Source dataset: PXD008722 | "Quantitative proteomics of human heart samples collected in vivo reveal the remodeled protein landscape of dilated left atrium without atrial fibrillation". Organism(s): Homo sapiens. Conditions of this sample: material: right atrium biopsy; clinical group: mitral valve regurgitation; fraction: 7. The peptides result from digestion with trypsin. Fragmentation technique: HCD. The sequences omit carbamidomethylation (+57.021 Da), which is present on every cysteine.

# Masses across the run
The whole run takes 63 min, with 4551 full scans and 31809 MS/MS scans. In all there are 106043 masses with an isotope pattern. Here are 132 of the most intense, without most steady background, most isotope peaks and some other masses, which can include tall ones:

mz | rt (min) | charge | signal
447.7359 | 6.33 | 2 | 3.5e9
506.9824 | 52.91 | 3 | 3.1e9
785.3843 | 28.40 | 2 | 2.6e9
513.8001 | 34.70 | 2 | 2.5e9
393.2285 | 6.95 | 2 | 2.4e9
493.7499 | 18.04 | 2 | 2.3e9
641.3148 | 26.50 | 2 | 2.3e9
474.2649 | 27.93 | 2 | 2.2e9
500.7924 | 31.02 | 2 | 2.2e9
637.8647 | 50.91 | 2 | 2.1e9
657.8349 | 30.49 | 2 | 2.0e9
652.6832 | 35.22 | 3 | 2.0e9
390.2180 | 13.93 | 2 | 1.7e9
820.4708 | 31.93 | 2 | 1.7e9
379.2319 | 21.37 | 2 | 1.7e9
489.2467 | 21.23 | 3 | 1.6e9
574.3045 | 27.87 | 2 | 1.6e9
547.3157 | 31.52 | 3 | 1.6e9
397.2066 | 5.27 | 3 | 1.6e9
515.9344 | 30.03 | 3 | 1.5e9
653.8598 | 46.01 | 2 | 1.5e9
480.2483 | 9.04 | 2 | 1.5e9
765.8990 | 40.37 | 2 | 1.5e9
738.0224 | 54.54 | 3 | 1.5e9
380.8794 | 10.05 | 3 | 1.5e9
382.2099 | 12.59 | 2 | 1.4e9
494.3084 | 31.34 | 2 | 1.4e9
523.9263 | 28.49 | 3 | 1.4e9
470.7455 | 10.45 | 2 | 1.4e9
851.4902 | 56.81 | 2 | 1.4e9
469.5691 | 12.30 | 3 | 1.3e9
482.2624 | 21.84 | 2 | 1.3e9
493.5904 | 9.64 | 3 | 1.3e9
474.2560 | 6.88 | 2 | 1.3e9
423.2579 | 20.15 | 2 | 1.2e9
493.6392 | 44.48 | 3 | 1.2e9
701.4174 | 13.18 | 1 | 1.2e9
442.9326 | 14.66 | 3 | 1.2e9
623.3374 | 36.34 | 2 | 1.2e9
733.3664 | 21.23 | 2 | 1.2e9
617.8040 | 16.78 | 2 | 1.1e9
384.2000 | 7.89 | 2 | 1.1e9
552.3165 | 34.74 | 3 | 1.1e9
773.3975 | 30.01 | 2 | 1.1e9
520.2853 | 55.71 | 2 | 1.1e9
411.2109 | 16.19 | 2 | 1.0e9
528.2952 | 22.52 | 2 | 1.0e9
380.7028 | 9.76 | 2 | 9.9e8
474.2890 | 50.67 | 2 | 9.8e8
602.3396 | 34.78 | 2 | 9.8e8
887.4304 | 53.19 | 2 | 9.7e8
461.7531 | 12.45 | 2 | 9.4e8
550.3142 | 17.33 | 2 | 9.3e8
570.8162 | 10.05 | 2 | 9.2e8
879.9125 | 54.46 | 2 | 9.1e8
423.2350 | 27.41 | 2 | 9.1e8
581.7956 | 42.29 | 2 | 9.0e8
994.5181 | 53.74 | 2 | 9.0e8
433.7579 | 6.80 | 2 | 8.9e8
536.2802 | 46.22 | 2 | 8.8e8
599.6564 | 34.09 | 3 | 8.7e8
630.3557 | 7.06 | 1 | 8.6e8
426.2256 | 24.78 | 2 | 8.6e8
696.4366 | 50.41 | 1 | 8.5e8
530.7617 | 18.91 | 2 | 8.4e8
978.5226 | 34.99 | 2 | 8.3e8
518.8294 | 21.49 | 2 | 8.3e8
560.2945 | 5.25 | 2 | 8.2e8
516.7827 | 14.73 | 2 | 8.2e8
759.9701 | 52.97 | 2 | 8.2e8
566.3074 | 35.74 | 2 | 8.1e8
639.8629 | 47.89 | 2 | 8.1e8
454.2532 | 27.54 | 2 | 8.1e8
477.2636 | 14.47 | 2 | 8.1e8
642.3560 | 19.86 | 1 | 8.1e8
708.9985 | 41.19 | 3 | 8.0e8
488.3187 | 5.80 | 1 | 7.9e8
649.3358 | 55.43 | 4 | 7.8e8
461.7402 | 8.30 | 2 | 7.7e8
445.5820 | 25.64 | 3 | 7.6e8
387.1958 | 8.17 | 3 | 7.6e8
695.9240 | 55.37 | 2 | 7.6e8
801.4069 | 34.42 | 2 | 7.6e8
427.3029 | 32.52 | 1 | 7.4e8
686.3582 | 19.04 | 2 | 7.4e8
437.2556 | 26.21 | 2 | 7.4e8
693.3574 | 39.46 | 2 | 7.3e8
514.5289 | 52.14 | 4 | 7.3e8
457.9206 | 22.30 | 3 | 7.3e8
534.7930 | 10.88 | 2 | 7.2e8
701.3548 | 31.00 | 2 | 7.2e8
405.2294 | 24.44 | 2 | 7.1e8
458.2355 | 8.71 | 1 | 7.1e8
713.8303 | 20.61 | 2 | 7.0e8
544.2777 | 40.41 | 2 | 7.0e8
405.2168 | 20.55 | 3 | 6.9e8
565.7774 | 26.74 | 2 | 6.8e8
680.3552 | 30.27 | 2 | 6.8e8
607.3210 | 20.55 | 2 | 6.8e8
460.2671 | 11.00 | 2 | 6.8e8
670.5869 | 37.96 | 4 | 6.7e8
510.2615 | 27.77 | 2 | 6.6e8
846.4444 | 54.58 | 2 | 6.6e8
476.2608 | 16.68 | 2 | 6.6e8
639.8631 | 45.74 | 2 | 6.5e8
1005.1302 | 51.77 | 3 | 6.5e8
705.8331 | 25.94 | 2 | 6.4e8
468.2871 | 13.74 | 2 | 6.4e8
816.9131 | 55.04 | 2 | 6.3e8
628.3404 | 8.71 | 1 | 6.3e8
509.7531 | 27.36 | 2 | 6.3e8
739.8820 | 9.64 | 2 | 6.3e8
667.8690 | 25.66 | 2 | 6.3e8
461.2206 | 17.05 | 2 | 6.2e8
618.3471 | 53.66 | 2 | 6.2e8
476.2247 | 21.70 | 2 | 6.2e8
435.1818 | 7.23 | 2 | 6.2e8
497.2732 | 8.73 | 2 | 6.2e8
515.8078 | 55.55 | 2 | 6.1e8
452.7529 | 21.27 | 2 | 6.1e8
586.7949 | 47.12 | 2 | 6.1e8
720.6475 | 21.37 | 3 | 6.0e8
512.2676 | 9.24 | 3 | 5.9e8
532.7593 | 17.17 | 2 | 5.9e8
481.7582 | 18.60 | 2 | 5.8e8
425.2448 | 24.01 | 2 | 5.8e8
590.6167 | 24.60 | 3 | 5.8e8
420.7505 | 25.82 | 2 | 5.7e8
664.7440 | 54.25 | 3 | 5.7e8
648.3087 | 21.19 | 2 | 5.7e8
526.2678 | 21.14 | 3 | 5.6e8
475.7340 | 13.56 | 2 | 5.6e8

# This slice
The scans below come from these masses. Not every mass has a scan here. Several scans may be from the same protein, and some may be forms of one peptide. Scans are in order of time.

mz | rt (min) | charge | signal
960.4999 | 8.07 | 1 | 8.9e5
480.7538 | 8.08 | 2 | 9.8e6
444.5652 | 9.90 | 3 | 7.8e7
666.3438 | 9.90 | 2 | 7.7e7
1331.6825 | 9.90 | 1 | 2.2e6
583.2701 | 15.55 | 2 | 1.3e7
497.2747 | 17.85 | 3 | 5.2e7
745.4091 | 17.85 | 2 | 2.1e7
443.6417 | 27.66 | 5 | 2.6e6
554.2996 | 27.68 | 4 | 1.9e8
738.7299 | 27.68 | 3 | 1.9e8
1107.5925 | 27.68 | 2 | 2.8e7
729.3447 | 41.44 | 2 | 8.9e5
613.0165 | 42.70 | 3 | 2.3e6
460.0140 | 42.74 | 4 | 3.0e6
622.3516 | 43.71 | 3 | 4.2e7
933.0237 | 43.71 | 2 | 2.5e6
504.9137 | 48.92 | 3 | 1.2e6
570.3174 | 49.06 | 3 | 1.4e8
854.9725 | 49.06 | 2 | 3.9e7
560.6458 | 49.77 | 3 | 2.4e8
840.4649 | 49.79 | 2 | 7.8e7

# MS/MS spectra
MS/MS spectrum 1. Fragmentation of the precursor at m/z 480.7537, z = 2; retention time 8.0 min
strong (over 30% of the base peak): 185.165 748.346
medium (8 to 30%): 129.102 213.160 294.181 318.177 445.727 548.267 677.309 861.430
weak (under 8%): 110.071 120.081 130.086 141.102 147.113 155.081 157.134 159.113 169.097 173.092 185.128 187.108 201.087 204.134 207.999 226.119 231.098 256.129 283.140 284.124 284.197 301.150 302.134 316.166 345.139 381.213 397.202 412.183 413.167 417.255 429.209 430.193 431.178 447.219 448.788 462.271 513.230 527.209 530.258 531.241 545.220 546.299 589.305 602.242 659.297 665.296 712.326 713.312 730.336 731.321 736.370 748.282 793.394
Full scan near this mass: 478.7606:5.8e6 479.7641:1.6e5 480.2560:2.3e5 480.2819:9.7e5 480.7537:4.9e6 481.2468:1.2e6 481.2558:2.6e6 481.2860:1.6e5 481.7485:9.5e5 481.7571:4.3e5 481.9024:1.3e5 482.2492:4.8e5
Top candidate: VIAETENGK
Conf.: 99%
Protein: Myosin-6 (MYH6, P13533)
Peak assignments: y1 147.113 | y2 204.134 | y3 318.177 | y4 447.219 | y5 548.267 | y6 677.309 | y7 748.346 | y8 861.430 | b2 213.160 | b3 284.197 | y1-H2O 129.102 | y1-NH3 130.086 | y2-NH3 187.108 | y3-NH3 301.150 | y4-H2O 429.209 | y4-NH3 430.193 | y5-H2O 530.258 | y5-NH3 531.241 | y6-H2O 659.297 | y7-H2O 730.336 | y7-NH3 731.321 | a2 185.165 | int IA-CO 157.134 | int AE-CO 173.092 | int IA 185.128 | int AE 201.087 | int ET 231.098 | int AET-H2O 284.124 | int AET 302.134 | int TEN 345.139 | int AETE 431.178
Another precursor seems to contribute: APGFGDNRK/2 at m/z 481.25, with b2 169.097 | b3 226.119 | y3 417.255 | y5 589.305 | y6 736.370 | y7 793.394

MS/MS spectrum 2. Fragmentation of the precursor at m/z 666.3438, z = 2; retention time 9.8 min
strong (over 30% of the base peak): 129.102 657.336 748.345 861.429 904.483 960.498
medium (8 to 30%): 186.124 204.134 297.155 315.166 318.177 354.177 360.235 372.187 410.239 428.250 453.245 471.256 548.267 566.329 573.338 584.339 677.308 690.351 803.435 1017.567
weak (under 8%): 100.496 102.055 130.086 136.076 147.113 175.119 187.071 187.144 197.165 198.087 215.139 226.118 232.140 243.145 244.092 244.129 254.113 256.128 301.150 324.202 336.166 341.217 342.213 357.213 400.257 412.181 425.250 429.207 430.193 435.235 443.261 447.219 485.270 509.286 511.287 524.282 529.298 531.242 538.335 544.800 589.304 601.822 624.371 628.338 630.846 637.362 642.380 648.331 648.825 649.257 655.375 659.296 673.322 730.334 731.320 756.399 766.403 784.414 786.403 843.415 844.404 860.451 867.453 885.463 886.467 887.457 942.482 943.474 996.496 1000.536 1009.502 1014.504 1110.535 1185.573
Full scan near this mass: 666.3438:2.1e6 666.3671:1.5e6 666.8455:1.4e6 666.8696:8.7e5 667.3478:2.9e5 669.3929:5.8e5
Against scan 1, this peptide measures about 371.18 Da heavier. Shared peaks include scan 1's y1, y2, y3, y4, y5, y6, y7 and y8. Shifted by that mass: scan 1's b2 to 584.339 (b6 here), b3 to 655.375 (b7 here).
Top candidate: EGGKVIAETENGK
Conf.: 99%
Protein: Myosin-6 (MYH6, P13533)
Peak assignments: y1 147.113 | y2 204.134 | y3 318.177 | y4 447.219 | y5 548.267 | y6 677.308 | y7 748.345 | y8 861.429 | y9 960.498 | y10^2 544.800 | y12^2 601.822 | b2 187.071 | b3 244.092 | b4 372.187 | b5 471.256 | b6 584.339 | b7 655.375 | b8 784.414 | b9 885.463 | b10 1014.504 | b12 1185.573 | y1-H2O 129.102 | y1-NH3 130.086 | y2-H2O 186.124 | y3-NH3 301.150 | y4-H2O 429.207 | y4-NH3 430.193 | y5-NH3 531.242 | y6-H2O 659.296 | y7-H2O 730.334 | y7-NH3 731.320 | y8-H2O 843.415 | y8-NH3 844.404 | y9-H2O 942.482 | y9-NH3 943.474 | b4-H2O 354.177 | b5-H2O 453.245 | b6-H2O 566.329 | b7-H2O 637.362 | b8-H2O 766.403 | b9-H2O 867.453 | b10-H2O 996.496 | b11-H2O 1110.535 | a1 102.055 | a5 443.261 | precursor-H2O^2 657.336 | int GGK 243.145 | int GGKV 342.213

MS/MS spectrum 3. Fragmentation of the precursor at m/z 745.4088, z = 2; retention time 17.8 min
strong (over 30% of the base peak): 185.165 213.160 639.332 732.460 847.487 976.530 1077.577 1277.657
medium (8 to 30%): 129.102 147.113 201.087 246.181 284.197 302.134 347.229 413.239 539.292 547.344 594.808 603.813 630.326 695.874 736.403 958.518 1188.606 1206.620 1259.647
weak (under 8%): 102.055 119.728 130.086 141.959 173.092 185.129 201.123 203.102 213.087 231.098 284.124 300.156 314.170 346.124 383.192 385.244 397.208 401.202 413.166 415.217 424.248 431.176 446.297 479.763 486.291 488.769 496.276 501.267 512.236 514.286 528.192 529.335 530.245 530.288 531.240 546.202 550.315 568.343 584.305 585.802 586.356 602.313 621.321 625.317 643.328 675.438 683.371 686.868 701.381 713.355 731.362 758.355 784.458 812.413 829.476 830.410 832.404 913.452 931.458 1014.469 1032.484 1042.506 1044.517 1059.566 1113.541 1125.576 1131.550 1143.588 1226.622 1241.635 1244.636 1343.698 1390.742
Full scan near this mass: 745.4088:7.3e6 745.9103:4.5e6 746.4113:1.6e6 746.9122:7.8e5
Against scan 1, this peptide measures about 529.31 Da heavier. The peaks in common include scan 1's b2, b3 and y1. Moved by the same mass: that scan's y3 to 847.487 (y8 here), y4 to 976.530 (y9 here), y5 to 1077.577 (y10 here), y6 to 1206.620 (y11 here), y7 to 1277.657 (y12 here).
Top candidate: VIAETEN(deam)GKTVTVK
Conf.: 99%
Protein: Myosin-6 (MYH6, P13533)
Peak assignments: y1 147.113 | y2 246.181 | y3 347.229 | y4 446.297 | y5 547.344 | y6 675.438 | y7 732.460 | y8 847.487 | y8^2 424.248 | y9 976.530 | y9^2 488.769 | y10 1077.577 | y10^2 539.292 | y11 1206.620 | y11^2 603.813 | y12 1277.657 | y12^2 639.332 | y13 1390.742 | y13^2 695.874 | b2 213.160 | b3 284.197 | b4 413.239 | b5 514.286 | b6 643.328 | b7 758.355 | b10 1044.517 | b11 1143.588 | b12 1244.636 | b13 1343.698 | y1-H2O 129.102 | y1-NH3 130.086 | y5-H2O 529.335 | y8-H2O 829.476 | y9-H2O 958.518 | y9-H2O^2 479.763 | y10-H2O 1059.566 | y10-H2O^2 530.288 | y11-H2O 1188.606 | y11-H2O^2 594.808 | y12-H2O 1259.647 | y12-H2O^2 630.326 | y13-H2O^2 686.868 | b5-H2O 496.276 | b6-H2O 625.317 | b11-H2O 1125.576 | b12-H2O 1226.622 | a2 185.165 | a4 385.244 | a5 486.291 | precursor-H2O^2 736.403 | int AE-CO 173.092 | int IA 185.129 | int AE 201.087 | int TV 201.123 | int ET-CO 203.102 | int ET-H2O 213.087 | int ET 231.098 | int AET-H2O 284.124 | int AET 302.134 | int IAE 314.170 | int TEN(deam) 346.124 | int IAET 415.217 | int AETE 431.176 | imm E 102.055

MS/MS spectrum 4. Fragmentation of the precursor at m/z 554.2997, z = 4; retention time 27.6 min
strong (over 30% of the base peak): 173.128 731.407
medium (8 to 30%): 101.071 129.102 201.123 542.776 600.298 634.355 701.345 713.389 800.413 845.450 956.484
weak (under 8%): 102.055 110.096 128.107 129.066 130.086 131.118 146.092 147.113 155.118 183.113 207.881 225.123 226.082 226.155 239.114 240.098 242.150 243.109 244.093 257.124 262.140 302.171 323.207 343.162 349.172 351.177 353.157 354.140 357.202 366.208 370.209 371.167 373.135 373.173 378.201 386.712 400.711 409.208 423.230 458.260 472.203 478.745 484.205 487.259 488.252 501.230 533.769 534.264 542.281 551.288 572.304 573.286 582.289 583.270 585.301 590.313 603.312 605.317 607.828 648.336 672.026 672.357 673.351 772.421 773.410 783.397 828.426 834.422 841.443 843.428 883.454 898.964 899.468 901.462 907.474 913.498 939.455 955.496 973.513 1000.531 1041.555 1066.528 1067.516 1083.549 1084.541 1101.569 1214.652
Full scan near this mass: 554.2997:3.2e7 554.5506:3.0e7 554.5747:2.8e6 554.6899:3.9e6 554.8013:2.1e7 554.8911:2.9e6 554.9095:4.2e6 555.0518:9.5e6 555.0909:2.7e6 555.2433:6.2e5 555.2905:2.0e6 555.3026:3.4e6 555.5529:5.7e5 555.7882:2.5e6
Top candidate: TVTVKEDQVLQQNPPKFDK
Conf.: 99%
Protein: Myosin-6 (MYH6, P13533)
Peak assignments: y1 147.113 | y2 262.140 | y3 409.208 | y5 634.355 | y6 731.407 | y6^2 366.208 | y7 845.450 | y7^2 423.230 | y8 973.513 | y8^2 487.259 | y9 1101.569 | y9^2 551.288 | y10 1214.652 | y10^2 607.828 | y14^2 843.428 | y15^2 907.474 | y15^3 605.317 | y17^3 672.026 | b2 201.123 | b3 302.171 | b7 773.410 | b8 901.462 | b9 1000.531 | y1-H2O 129.102 | y1-NH3 130.086 | y6-H2O^2 357.202 | y7-NH3 828.426 | y8-H2O 955.496 | y8-NH3 956.484 | y8-NH3^2 478.745 | y9-H2O 1083.549 | y9-NH3 1084.541 | y9-H2O^2 542.281 | y9-NH3^2 542.776 | y14-H2O^2 834.422 | y15-NH3^2 898.964 | b2-H2O 183.113 | b7-H2O^2 378.201 | b8-H2O 883.454 | a2 173.128 | int PK 226.155 | int LQ 242.150 | int QN 243.109 | int DQ 244.093 | int QQ 257.124 | int PPK 323.207 | int DQV 343.162 | int LQQ 370.209 | int QQN 371.167 | int EDQ 373.135 | int KED 373.173 | int TVKE 458.260 | int EDQV 472.203 | int PKFD 488.252 | int KEDQ 501.230 | int PPKFD 585.301 | imm Q 101.071 | imm E 102.055 | y15-NH3^2 isotope 899.468

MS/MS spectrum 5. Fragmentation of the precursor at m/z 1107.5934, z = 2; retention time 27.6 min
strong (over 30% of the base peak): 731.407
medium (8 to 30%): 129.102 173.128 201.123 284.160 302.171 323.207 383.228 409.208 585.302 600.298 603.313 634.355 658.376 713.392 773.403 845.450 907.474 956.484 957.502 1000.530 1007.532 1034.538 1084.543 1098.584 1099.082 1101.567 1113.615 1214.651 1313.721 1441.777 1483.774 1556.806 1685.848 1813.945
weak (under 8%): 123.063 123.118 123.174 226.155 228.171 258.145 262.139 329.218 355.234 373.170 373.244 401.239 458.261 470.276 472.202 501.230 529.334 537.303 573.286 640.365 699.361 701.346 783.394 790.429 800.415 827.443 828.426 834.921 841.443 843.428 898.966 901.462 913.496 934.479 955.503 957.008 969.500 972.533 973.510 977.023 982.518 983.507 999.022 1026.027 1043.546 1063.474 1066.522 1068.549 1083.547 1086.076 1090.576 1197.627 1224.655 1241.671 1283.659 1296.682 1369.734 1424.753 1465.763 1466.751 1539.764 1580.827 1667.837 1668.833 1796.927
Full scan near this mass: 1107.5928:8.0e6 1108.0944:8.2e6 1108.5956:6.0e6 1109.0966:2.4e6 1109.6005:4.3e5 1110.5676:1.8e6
Same neutral mass as scan 4, at another charge and at about the same time. The peaks in common include that scan's y5, y6, y7, y8, y9, y10, y14^2 and y15^2.
Top candidate: TVTVKEDQVLQQNPPKFDK
Conf.: 99%
Protein: Myosin-6 (MYH6, P13533)
Peak assignments: y2 262.139 | y3 409.208 | y4 537.303 | y5 634.355 | y6 731.407 | y7 845.450 | y8 973.510 | y9 1101.567 | y10 1214.651 | y11 1313.721 | y12 1441.777 | y13 1556.806 | y14 1685.848 | y14^2 843.428 | y15 1813.945 | y15^2 907.474 | y16^2 957.008 | y17^2 1007.532 | b2 201.123 | b3 302.171 | b4 401.239 | b5 529.334 | b6 658.376 | b7 773.403 | b8 901.462 | b9 1000.530 | b10 1113.615 | b11 1241.671 | b12 1369.734 | b13 1483.774 | b14 1580.827 | b17^2 977.023 | b18^2 1034.538 | y1-H2O 129.102 | y6-H2O 713.392 | y7-H2O 827.443 | y7-NH3 828.426 | y8-H2O 955.503 | y8-NH3 956.484 | y9-H2O 1083.547 | y9-NH3 1084.543 | y10-NH3 1197.627 | y11-NH3 1296.682 | y12-NH3 1424.753 | y14-H2O 1667.837 | y14-NH3 1668.833 | y14-NH3^2 834.921 | y15-NH3 1796.927 | y15-NH3^2 898.966 | y17-NH3^2 999.022 | b3-H2O 284.160 | b4-H2O 383.228 | b6-H2O 640.365 | b9-H2O 982.518 | b9-NH3 983.507 | b11-NH3 1224.655 | b13-H2O 1465.763 | b13-NH3 1466.751 | b18-NH3^2 1026.027 | a2 173.128 | a4 373.244 | a9 972.533 | precursor-H2O^2 1098.584 | precursor-NH3^2 1099.082 | int PK 226.155 | int VK 228.171 | int KE 258.145 | int PPK 323.207 | int TVK 329.218 | int KED 373.170 | int TVKE 458.261 | int PPKF 470.276 | int EDQV 472.202 | int KEDQ 501.230 | int PPKFD 585.302 | y16^2 isotope 957.502

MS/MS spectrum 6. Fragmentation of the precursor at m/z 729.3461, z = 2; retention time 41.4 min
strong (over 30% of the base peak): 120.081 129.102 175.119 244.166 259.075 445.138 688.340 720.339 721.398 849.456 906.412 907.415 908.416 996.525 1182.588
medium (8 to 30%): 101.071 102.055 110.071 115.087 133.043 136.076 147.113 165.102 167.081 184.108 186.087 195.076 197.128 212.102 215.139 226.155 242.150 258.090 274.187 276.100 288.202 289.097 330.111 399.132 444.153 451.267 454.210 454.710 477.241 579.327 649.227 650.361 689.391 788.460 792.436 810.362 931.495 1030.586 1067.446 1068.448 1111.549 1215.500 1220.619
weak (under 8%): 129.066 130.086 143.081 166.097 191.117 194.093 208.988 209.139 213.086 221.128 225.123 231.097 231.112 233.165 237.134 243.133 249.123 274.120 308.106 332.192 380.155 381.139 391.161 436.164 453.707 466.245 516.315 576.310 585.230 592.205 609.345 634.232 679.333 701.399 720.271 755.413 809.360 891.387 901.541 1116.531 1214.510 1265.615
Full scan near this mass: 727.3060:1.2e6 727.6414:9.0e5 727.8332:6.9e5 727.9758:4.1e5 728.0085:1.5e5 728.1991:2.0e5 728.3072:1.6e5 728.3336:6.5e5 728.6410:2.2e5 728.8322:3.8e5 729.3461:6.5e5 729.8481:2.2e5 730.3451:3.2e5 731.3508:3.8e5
Top candidate: QM(ox)ADFGAAAQYLR
Conf.: 99%
Protein: Myosin-6 (MYH6, P13533)
Peak assignments: y1 175.119 | y2 288.202 | y3 451.267 | y4 579.327 | y5 650.361 | y6 721.398 | y7 792.436 | y8 849.456 | y9 996.525 | y10 1111.549 | y11 1182.588 | b2 276.100 | b2-CH4SO 212.102 | b2-H2O 258.090 | b2-NH3 259.075 | b3-NH3 330.111 | b4-H2O 444.153 | b4-NH3 445.138 | b5-NH3 592.205 | b6-NH3 649.227 | b7-NH3 720.271 | a1 101.071 | precursor-H2O^2 720.339 | int AA-CO 115.087 | int GA 129.066 | int AA 143.081 | int ADFG 391.161 | imm F 120.081 | imm Y 136.076

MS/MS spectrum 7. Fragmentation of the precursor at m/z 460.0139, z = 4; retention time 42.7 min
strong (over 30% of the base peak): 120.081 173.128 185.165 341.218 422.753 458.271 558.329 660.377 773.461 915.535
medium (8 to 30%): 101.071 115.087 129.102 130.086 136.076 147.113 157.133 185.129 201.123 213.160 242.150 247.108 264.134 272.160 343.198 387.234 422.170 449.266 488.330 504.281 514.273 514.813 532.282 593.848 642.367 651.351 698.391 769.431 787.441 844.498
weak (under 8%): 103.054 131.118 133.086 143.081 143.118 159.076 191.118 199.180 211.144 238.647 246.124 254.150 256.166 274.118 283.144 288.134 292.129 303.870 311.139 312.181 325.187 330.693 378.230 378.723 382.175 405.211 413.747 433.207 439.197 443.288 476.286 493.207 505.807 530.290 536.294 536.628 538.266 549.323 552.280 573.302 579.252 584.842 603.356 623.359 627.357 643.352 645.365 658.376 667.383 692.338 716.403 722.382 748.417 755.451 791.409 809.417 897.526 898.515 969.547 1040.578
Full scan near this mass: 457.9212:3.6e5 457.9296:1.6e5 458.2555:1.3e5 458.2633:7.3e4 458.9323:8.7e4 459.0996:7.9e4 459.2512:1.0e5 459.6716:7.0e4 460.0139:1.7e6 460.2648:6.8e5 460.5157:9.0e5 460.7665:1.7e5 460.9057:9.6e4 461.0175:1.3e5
Top candidate: VIQYFASIAAIGDRGKK
Conf.: 99%
Protein: Myosin-6 (MYH6, P13533)
Peak assignments: y1 147.113 | y4 488.330 | y5 603.356 | y6 660.377 | y6^2 330.693 | y7 773.461 | y7^2 387.234 | y8 844.498 | y8^2 422.753 | y9 915.535 | y9^2 458.271 | y10^2 514.813 | y11^2 558.329 | y12^2 593.848 | y13^2 667.383 | b2 213.160 | b3 341.218 | b4 504.281 | b5 651.351 | b6 722.382 | b7 809.417 | y1-H2O 129.102 | y1-NH3 130.086 | y6-H2O 642.367 | y6-NH3 643.352 | y7-H2O 755.451 | y7-H2O^2 378.230 | y7-NH3^2 378.723 | y8-H2O^2 413.747 | y9-H2O 897.526 | y9-NH3 898.515 | y9-H2O^2 449.266 | y10-H2O^2 505.807 | y11-H2O^2 549.323 | y12-H2O^2 584.842 | y13-H2O^2 658.376 | b7-H2O 791.409 | a2 185.165 | a4 476.286 | a5 623.359 | int AA-CO 115.087 | int AA 143.081 | int IA-CO 157.133 | int AS 159.076 | int SI-CO 173.128 | int IA 185.129 | int SI 201.123 | int IQ 242.150 | int ASI-H2O 254.150 | int IAA 256.166 | int QY-CO 264.134 | int ASI 272.160 | int YF-CO 283.144 | int QY 292.129 | int YF 311.139 | int ASIA 343.198 | int YFA 382.175 | int IQY 405.211 | int QYF 439.197 | int IQYF 552.280 | imm Q 101.071 | imm F 120.081 | imm Y 136.076

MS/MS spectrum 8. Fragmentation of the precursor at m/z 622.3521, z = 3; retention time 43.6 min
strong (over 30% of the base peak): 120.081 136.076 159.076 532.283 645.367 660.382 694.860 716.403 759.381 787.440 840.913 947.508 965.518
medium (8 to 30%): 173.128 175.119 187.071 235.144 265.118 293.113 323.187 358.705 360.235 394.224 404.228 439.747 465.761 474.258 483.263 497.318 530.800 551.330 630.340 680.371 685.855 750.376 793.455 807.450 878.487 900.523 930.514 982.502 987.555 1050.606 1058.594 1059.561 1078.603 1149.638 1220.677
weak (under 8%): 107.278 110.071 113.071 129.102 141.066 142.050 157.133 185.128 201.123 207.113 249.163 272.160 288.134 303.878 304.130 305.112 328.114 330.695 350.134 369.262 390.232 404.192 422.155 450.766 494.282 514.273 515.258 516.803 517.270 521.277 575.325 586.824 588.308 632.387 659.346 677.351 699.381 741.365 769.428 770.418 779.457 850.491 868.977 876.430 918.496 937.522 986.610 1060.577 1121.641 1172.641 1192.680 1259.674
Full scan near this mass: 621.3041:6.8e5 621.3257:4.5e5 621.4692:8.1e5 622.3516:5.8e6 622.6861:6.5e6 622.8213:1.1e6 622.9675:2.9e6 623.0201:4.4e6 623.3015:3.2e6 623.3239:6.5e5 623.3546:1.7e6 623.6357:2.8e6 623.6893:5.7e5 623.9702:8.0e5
Top candidate: RVIQYFASIAAIGDRGK
Conf.: 99%
Protein: Myosin-6 (MYH6, P13533)
Peak assignments: y3 360.235 | y5 532.283 | y6 645.367 | y6^2 323.187 | y7 716.403 | y7^2 358.705 | y8 787.440 | y8^2 394.224 | y9 900.523 | y9^2 450.766 | y10 987.555 | y10^2 494.282 | y11 1058.594 | b3 369.262 | b4 497.318 | b4^2 249.163 | b5 660.382 | b5^2 330.695 | b6 807.450 | b6^2 404.228 | b7 878.487 | b7^2 439.747 | b8 965.518 | b8^2 483.263 | b9 1078.603 | b10 1149.638 | b10^2 575.325 | b11 1220.677 | y1-H2O 129.102 | y5-H2O 514.273 | y5-NH3 515.258 | y7-NH3 699.381 | y8-H2O 769.428 | y8-NH3 770.418 | b2-NH3^2 120.081 | b8-H2O 947.508 | b8-H2O^2 474.258 | b9-H2O^2 530.800 | a5 632.387 | a6 779.457 | a7 850.491 | a8 937.522 | a9 1050.606 | a10 1121.641 | a11 1192.680 | int AS-H2O 141.066 | int IA-CO 157.133 | int AS 159.076 | int SI-CO 173.128 | int IA 185.128 | int SI 201.123 | int ASI 272.160 | imm Y 136.076

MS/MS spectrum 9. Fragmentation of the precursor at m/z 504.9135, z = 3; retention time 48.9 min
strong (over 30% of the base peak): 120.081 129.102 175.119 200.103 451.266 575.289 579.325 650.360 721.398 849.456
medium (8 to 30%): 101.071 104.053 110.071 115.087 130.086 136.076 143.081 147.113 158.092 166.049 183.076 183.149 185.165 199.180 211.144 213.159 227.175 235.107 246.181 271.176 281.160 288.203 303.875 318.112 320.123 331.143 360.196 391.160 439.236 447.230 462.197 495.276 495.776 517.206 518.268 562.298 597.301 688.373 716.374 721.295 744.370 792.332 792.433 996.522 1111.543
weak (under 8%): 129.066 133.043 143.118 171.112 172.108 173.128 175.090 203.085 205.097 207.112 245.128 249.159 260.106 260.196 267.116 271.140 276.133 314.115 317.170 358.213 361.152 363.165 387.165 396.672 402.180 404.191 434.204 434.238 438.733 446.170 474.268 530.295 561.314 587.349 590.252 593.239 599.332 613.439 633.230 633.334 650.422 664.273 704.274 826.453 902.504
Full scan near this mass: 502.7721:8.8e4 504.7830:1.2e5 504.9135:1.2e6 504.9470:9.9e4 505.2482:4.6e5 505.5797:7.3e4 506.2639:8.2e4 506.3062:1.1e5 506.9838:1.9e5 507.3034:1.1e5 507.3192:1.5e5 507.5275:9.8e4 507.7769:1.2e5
Relative to scan 6, the neutral mass is about 55.04 Da heavier. Recurring here: scan 6's y3, y4, y5, y6, y7, y8, y9 and y10. Shifted by that mass: that scan's b2 to 331.143 (b3 here).
Top candidate: AQMADFGAAAQYLR
Conf.: 99%
Protein: Myosin-6 (MYH6, P13533)
Peak assignments: y1 175.119 | y2 288.203 | y3 451.266 | y4 579.325 | y5 650.360 | y6 721.398 | y7 792.433 | y8 849.456 | y9 996.522 | y10 1111.543 | b2 200.103 | b3 331.143 | b4 402.180 | b5 517.206 | b6 664.273 | b7 721.295 | b8 792.332 | y1-NH3 158.092 | y2-NH3 271.176 | y3-NH3 434.238 | y4-H2O 561.314 | y4-NH3 562.298 | y5-NH3 633.334 | y5-NH3^2 317.170 | b2-NH3 183.076 | b3-NH3 314.115 | b7-NH3 704.274 | a2 172.108 | int AA-CO 115.087 | int GA 129.066 | int AA 143.081 | int MA-CO 175.090 | int MA 203.085 | int FG 205.097 | int QM 260.106 | int AAQ 271.140 | int FGA 276.133 | int MAD 318.112 | int DFG 320.123 | int AQY 363.165 | int ADFG 391.160 | int AAQY 434.204 | int QMAD 446.170 | imm Q 101.071 | imm M 104.053 | imm F 120.081 | imm Y 136.076

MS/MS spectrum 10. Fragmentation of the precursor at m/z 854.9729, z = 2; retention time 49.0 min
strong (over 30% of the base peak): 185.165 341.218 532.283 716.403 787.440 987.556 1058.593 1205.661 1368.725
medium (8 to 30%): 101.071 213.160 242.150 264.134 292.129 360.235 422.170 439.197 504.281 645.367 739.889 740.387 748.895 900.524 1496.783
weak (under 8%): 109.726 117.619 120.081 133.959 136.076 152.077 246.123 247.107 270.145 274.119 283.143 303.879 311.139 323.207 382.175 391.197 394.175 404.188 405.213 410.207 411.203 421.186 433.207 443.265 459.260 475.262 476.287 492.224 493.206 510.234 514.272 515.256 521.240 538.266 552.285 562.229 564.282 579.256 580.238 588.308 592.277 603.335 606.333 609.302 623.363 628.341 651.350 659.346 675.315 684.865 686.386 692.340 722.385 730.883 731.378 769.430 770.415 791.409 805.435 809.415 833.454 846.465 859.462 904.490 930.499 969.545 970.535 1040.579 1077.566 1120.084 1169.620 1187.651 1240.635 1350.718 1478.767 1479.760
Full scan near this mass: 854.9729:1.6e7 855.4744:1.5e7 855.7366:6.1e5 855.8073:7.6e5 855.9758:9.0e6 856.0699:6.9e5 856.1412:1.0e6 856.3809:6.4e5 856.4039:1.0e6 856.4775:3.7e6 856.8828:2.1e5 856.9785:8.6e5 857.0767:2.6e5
Compared with scan 7, the neutral mass is about 128.10 Da lighter. Recurring here: scan 7's b2, b3, b4, b5, b6 and b7. Shifted by that mass: scan 7's y4 to 360.235 (y3 here), y5 to 475.262 (y4 here), y6 to 532.283 (y5 here), y7 to 645.367 (y6 here), y8 to 716.403 (y7 here).
Top candidate: VIQYFASIAAIGDRGK
Conf.: 99%
Protein: Myosin-6 (MYH6, P13533)
Peak assignments: y3 360.235 | y4 475.262 | y5 532.283 | y6 645.367 | y7 716.403 | y8 787.440 | y9 900.524 | y10 987.556 | y11 1058.593 | y12 1205.661 | y12^2 603.335 | y13 1368.725 | y13^2 684.865 | y14 1496.783 | y14^2 748.895 | y15^2 805.435 | b2 213.160 | b3 341.218 | b4 504.281 | b5 651.350 | b6 722.385 | b7 809.415 | y5-H2O 514.272 | y5-NH3 515.256 | y6-NH3 628.341 | y8-H2O 769.430 | y8-NH3 770.415 | y10-H2O 969.545 | y10-NH3 970.535 | y11-H2O 1040.579 | y12-H2O 1187.651 | y13-H2O 1350.718 | y14-H2O 1478.767 | y14-NH3 1479.760 | y14-H2O^2 739.889 | y14-NH3^2 740.387 | b3-H2O 323.207 | b7-H2O 791.409 | b8-H2O 904.490 | a2 185.165 | a4 476.287 | precursor-NH3^2 846.465 | int IQ 242.150 | int QY-CO 264.134 | int YF-CO 283.143 | int QY 292.129 | int YF 311.139 | int YFA 382.175 | int IQY 405.213 | int QYF 439.197 | int QYFA 510.234 | imm Q 101.071 | imm F 120.081 | imm Y 136.076

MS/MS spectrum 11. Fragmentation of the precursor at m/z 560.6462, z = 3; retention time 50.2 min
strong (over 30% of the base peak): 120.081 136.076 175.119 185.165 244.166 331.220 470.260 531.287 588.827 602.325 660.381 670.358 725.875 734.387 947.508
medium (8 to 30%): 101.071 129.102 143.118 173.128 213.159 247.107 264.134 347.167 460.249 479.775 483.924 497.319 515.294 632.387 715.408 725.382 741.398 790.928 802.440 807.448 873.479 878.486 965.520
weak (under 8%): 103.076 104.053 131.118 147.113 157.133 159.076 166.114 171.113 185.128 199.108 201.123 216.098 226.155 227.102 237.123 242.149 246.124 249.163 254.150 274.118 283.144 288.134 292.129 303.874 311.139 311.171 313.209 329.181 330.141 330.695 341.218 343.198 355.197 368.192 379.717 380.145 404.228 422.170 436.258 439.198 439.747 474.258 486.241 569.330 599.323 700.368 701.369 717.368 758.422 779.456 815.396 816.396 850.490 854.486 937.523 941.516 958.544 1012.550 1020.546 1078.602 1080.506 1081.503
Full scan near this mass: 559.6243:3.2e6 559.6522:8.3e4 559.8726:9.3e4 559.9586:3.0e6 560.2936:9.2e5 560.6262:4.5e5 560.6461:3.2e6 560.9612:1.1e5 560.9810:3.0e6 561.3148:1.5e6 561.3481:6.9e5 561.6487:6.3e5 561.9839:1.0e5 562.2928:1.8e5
Compared with scan 8, the neutral mass is about 185.12 Da lighter. Recurring here: scan 8's b5, b5^2, b6, b6^2, b7, b7^2, b8 and b9. Moved by the same mass: that scan's y3 to 175.119 (y1 here), y5 to 347.167 (y3 here), y6 to 460.249 (y4 here), y7 to 531.287 (y5 here), y8 to 602.325 (y6 here).
Top candidate: RVIQYFASIAAIGDR
Conf.: 99%
Protein: Myosin-6 (MYH6, P13533)
Peak assignments: y1 175.119 | y3 347.167 | y4 460.249 | y5 531.287 | y6 602.325 | y7 715.408 | y8 802.440 | y9 873.479 | y10 1020.546 | b4 497.319 | b4^2 249.163 | b5 660.381 | b5^2 330.695 | b6 807.448 | b6^2 404.228 | b7 878.486 | b7^2 439.747 | b8 965.520 | b9 1078.602 | y3-NH3 330.141 | b2-NH3^2 120.081 | b8-H2O 947.508 | b8-H2O^2 474.258 | a5 632.387 | a6 779.456 | a7 850.490 | a8 937.523 | int AIG 242.149 | int VIQ 341.218 | int ASIA 343.198 | int QYF 439.198 | imm Q 101.071 | imm Y 136.076
Another precursor seems to contribute: GINTLVTYDMVPEPK/3 at m/z 559.62, with y1 147.113 | b2 171.113 | y2 244.166 | y4 470.260 | y5 569.330 | y6 700.368 | y7 815.396

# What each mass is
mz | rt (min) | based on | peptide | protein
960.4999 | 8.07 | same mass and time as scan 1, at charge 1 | VIAETENGK | MYH6
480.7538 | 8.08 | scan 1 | VIAETENGK | MYH6
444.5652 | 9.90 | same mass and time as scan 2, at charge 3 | EGGKVIAETENGK | MYH6
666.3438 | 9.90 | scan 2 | EGGKVIAETENGK | MYH6
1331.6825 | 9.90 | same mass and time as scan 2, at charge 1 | EGGKVIAETENGK | MYH6
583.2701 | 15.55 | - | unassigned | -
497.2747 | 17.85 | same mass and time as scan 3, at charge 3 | VIAETEN(deam)GKTVTVK | MYH6
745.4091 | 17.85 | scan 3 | VIAETEN(deam)GKTVTVK | MYH6
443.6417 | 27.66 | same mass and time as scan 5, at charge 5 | TVTVKEDQVLQQNPPKFDK | MYH6
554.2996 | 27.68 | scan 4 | TVTVKEDQVLQQNPPKFDK | MYH6
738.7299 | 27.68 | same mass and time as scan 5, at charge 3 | TVTVKEDQVLQQNPPKFDK | MYH6
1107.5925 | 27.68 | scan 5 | TVTVKEDQVLQQNPPKFDK | MYH6
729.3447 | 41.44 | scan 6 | QM(ox)ADFGAAAQYLR | MYH6
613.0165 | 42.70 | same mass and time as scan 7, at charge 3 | VIQYFASIAAIGDRGKK | MYH6
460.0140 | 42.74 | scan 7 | VIQYFASIAAIGDRGKK | MYH6
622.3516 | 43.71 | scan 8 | RVIQYFASIAAIGDRGK | MYH6
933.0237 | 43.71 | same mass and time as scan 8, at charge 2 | RVIQYFASIAAIGDRGK | MYH6
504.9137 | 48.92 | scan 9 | AQMADFGAAAQYLR | MYH6
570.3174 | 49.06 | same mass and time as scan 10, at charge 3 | VIQYFASIAAIGDRGK | MYH6
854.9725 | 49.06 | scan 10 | VIQYFASIAAIGDRGK | MYH6
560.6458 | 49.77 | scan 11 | RVIQYFASIAAIGDR | MYH6
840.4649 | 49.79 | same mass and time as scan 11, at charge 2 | RVIQYFASIAAIGDR | MYH6

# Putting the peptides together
- Scans 1, 2, 3, 4, 5, 6, 7, 8, 9, 10 and 11: 10 peptides of Myosin-6 (MYH6, P13533). These scans cover residues 4-17, 55-86 and 190-207 of its 1939 residues.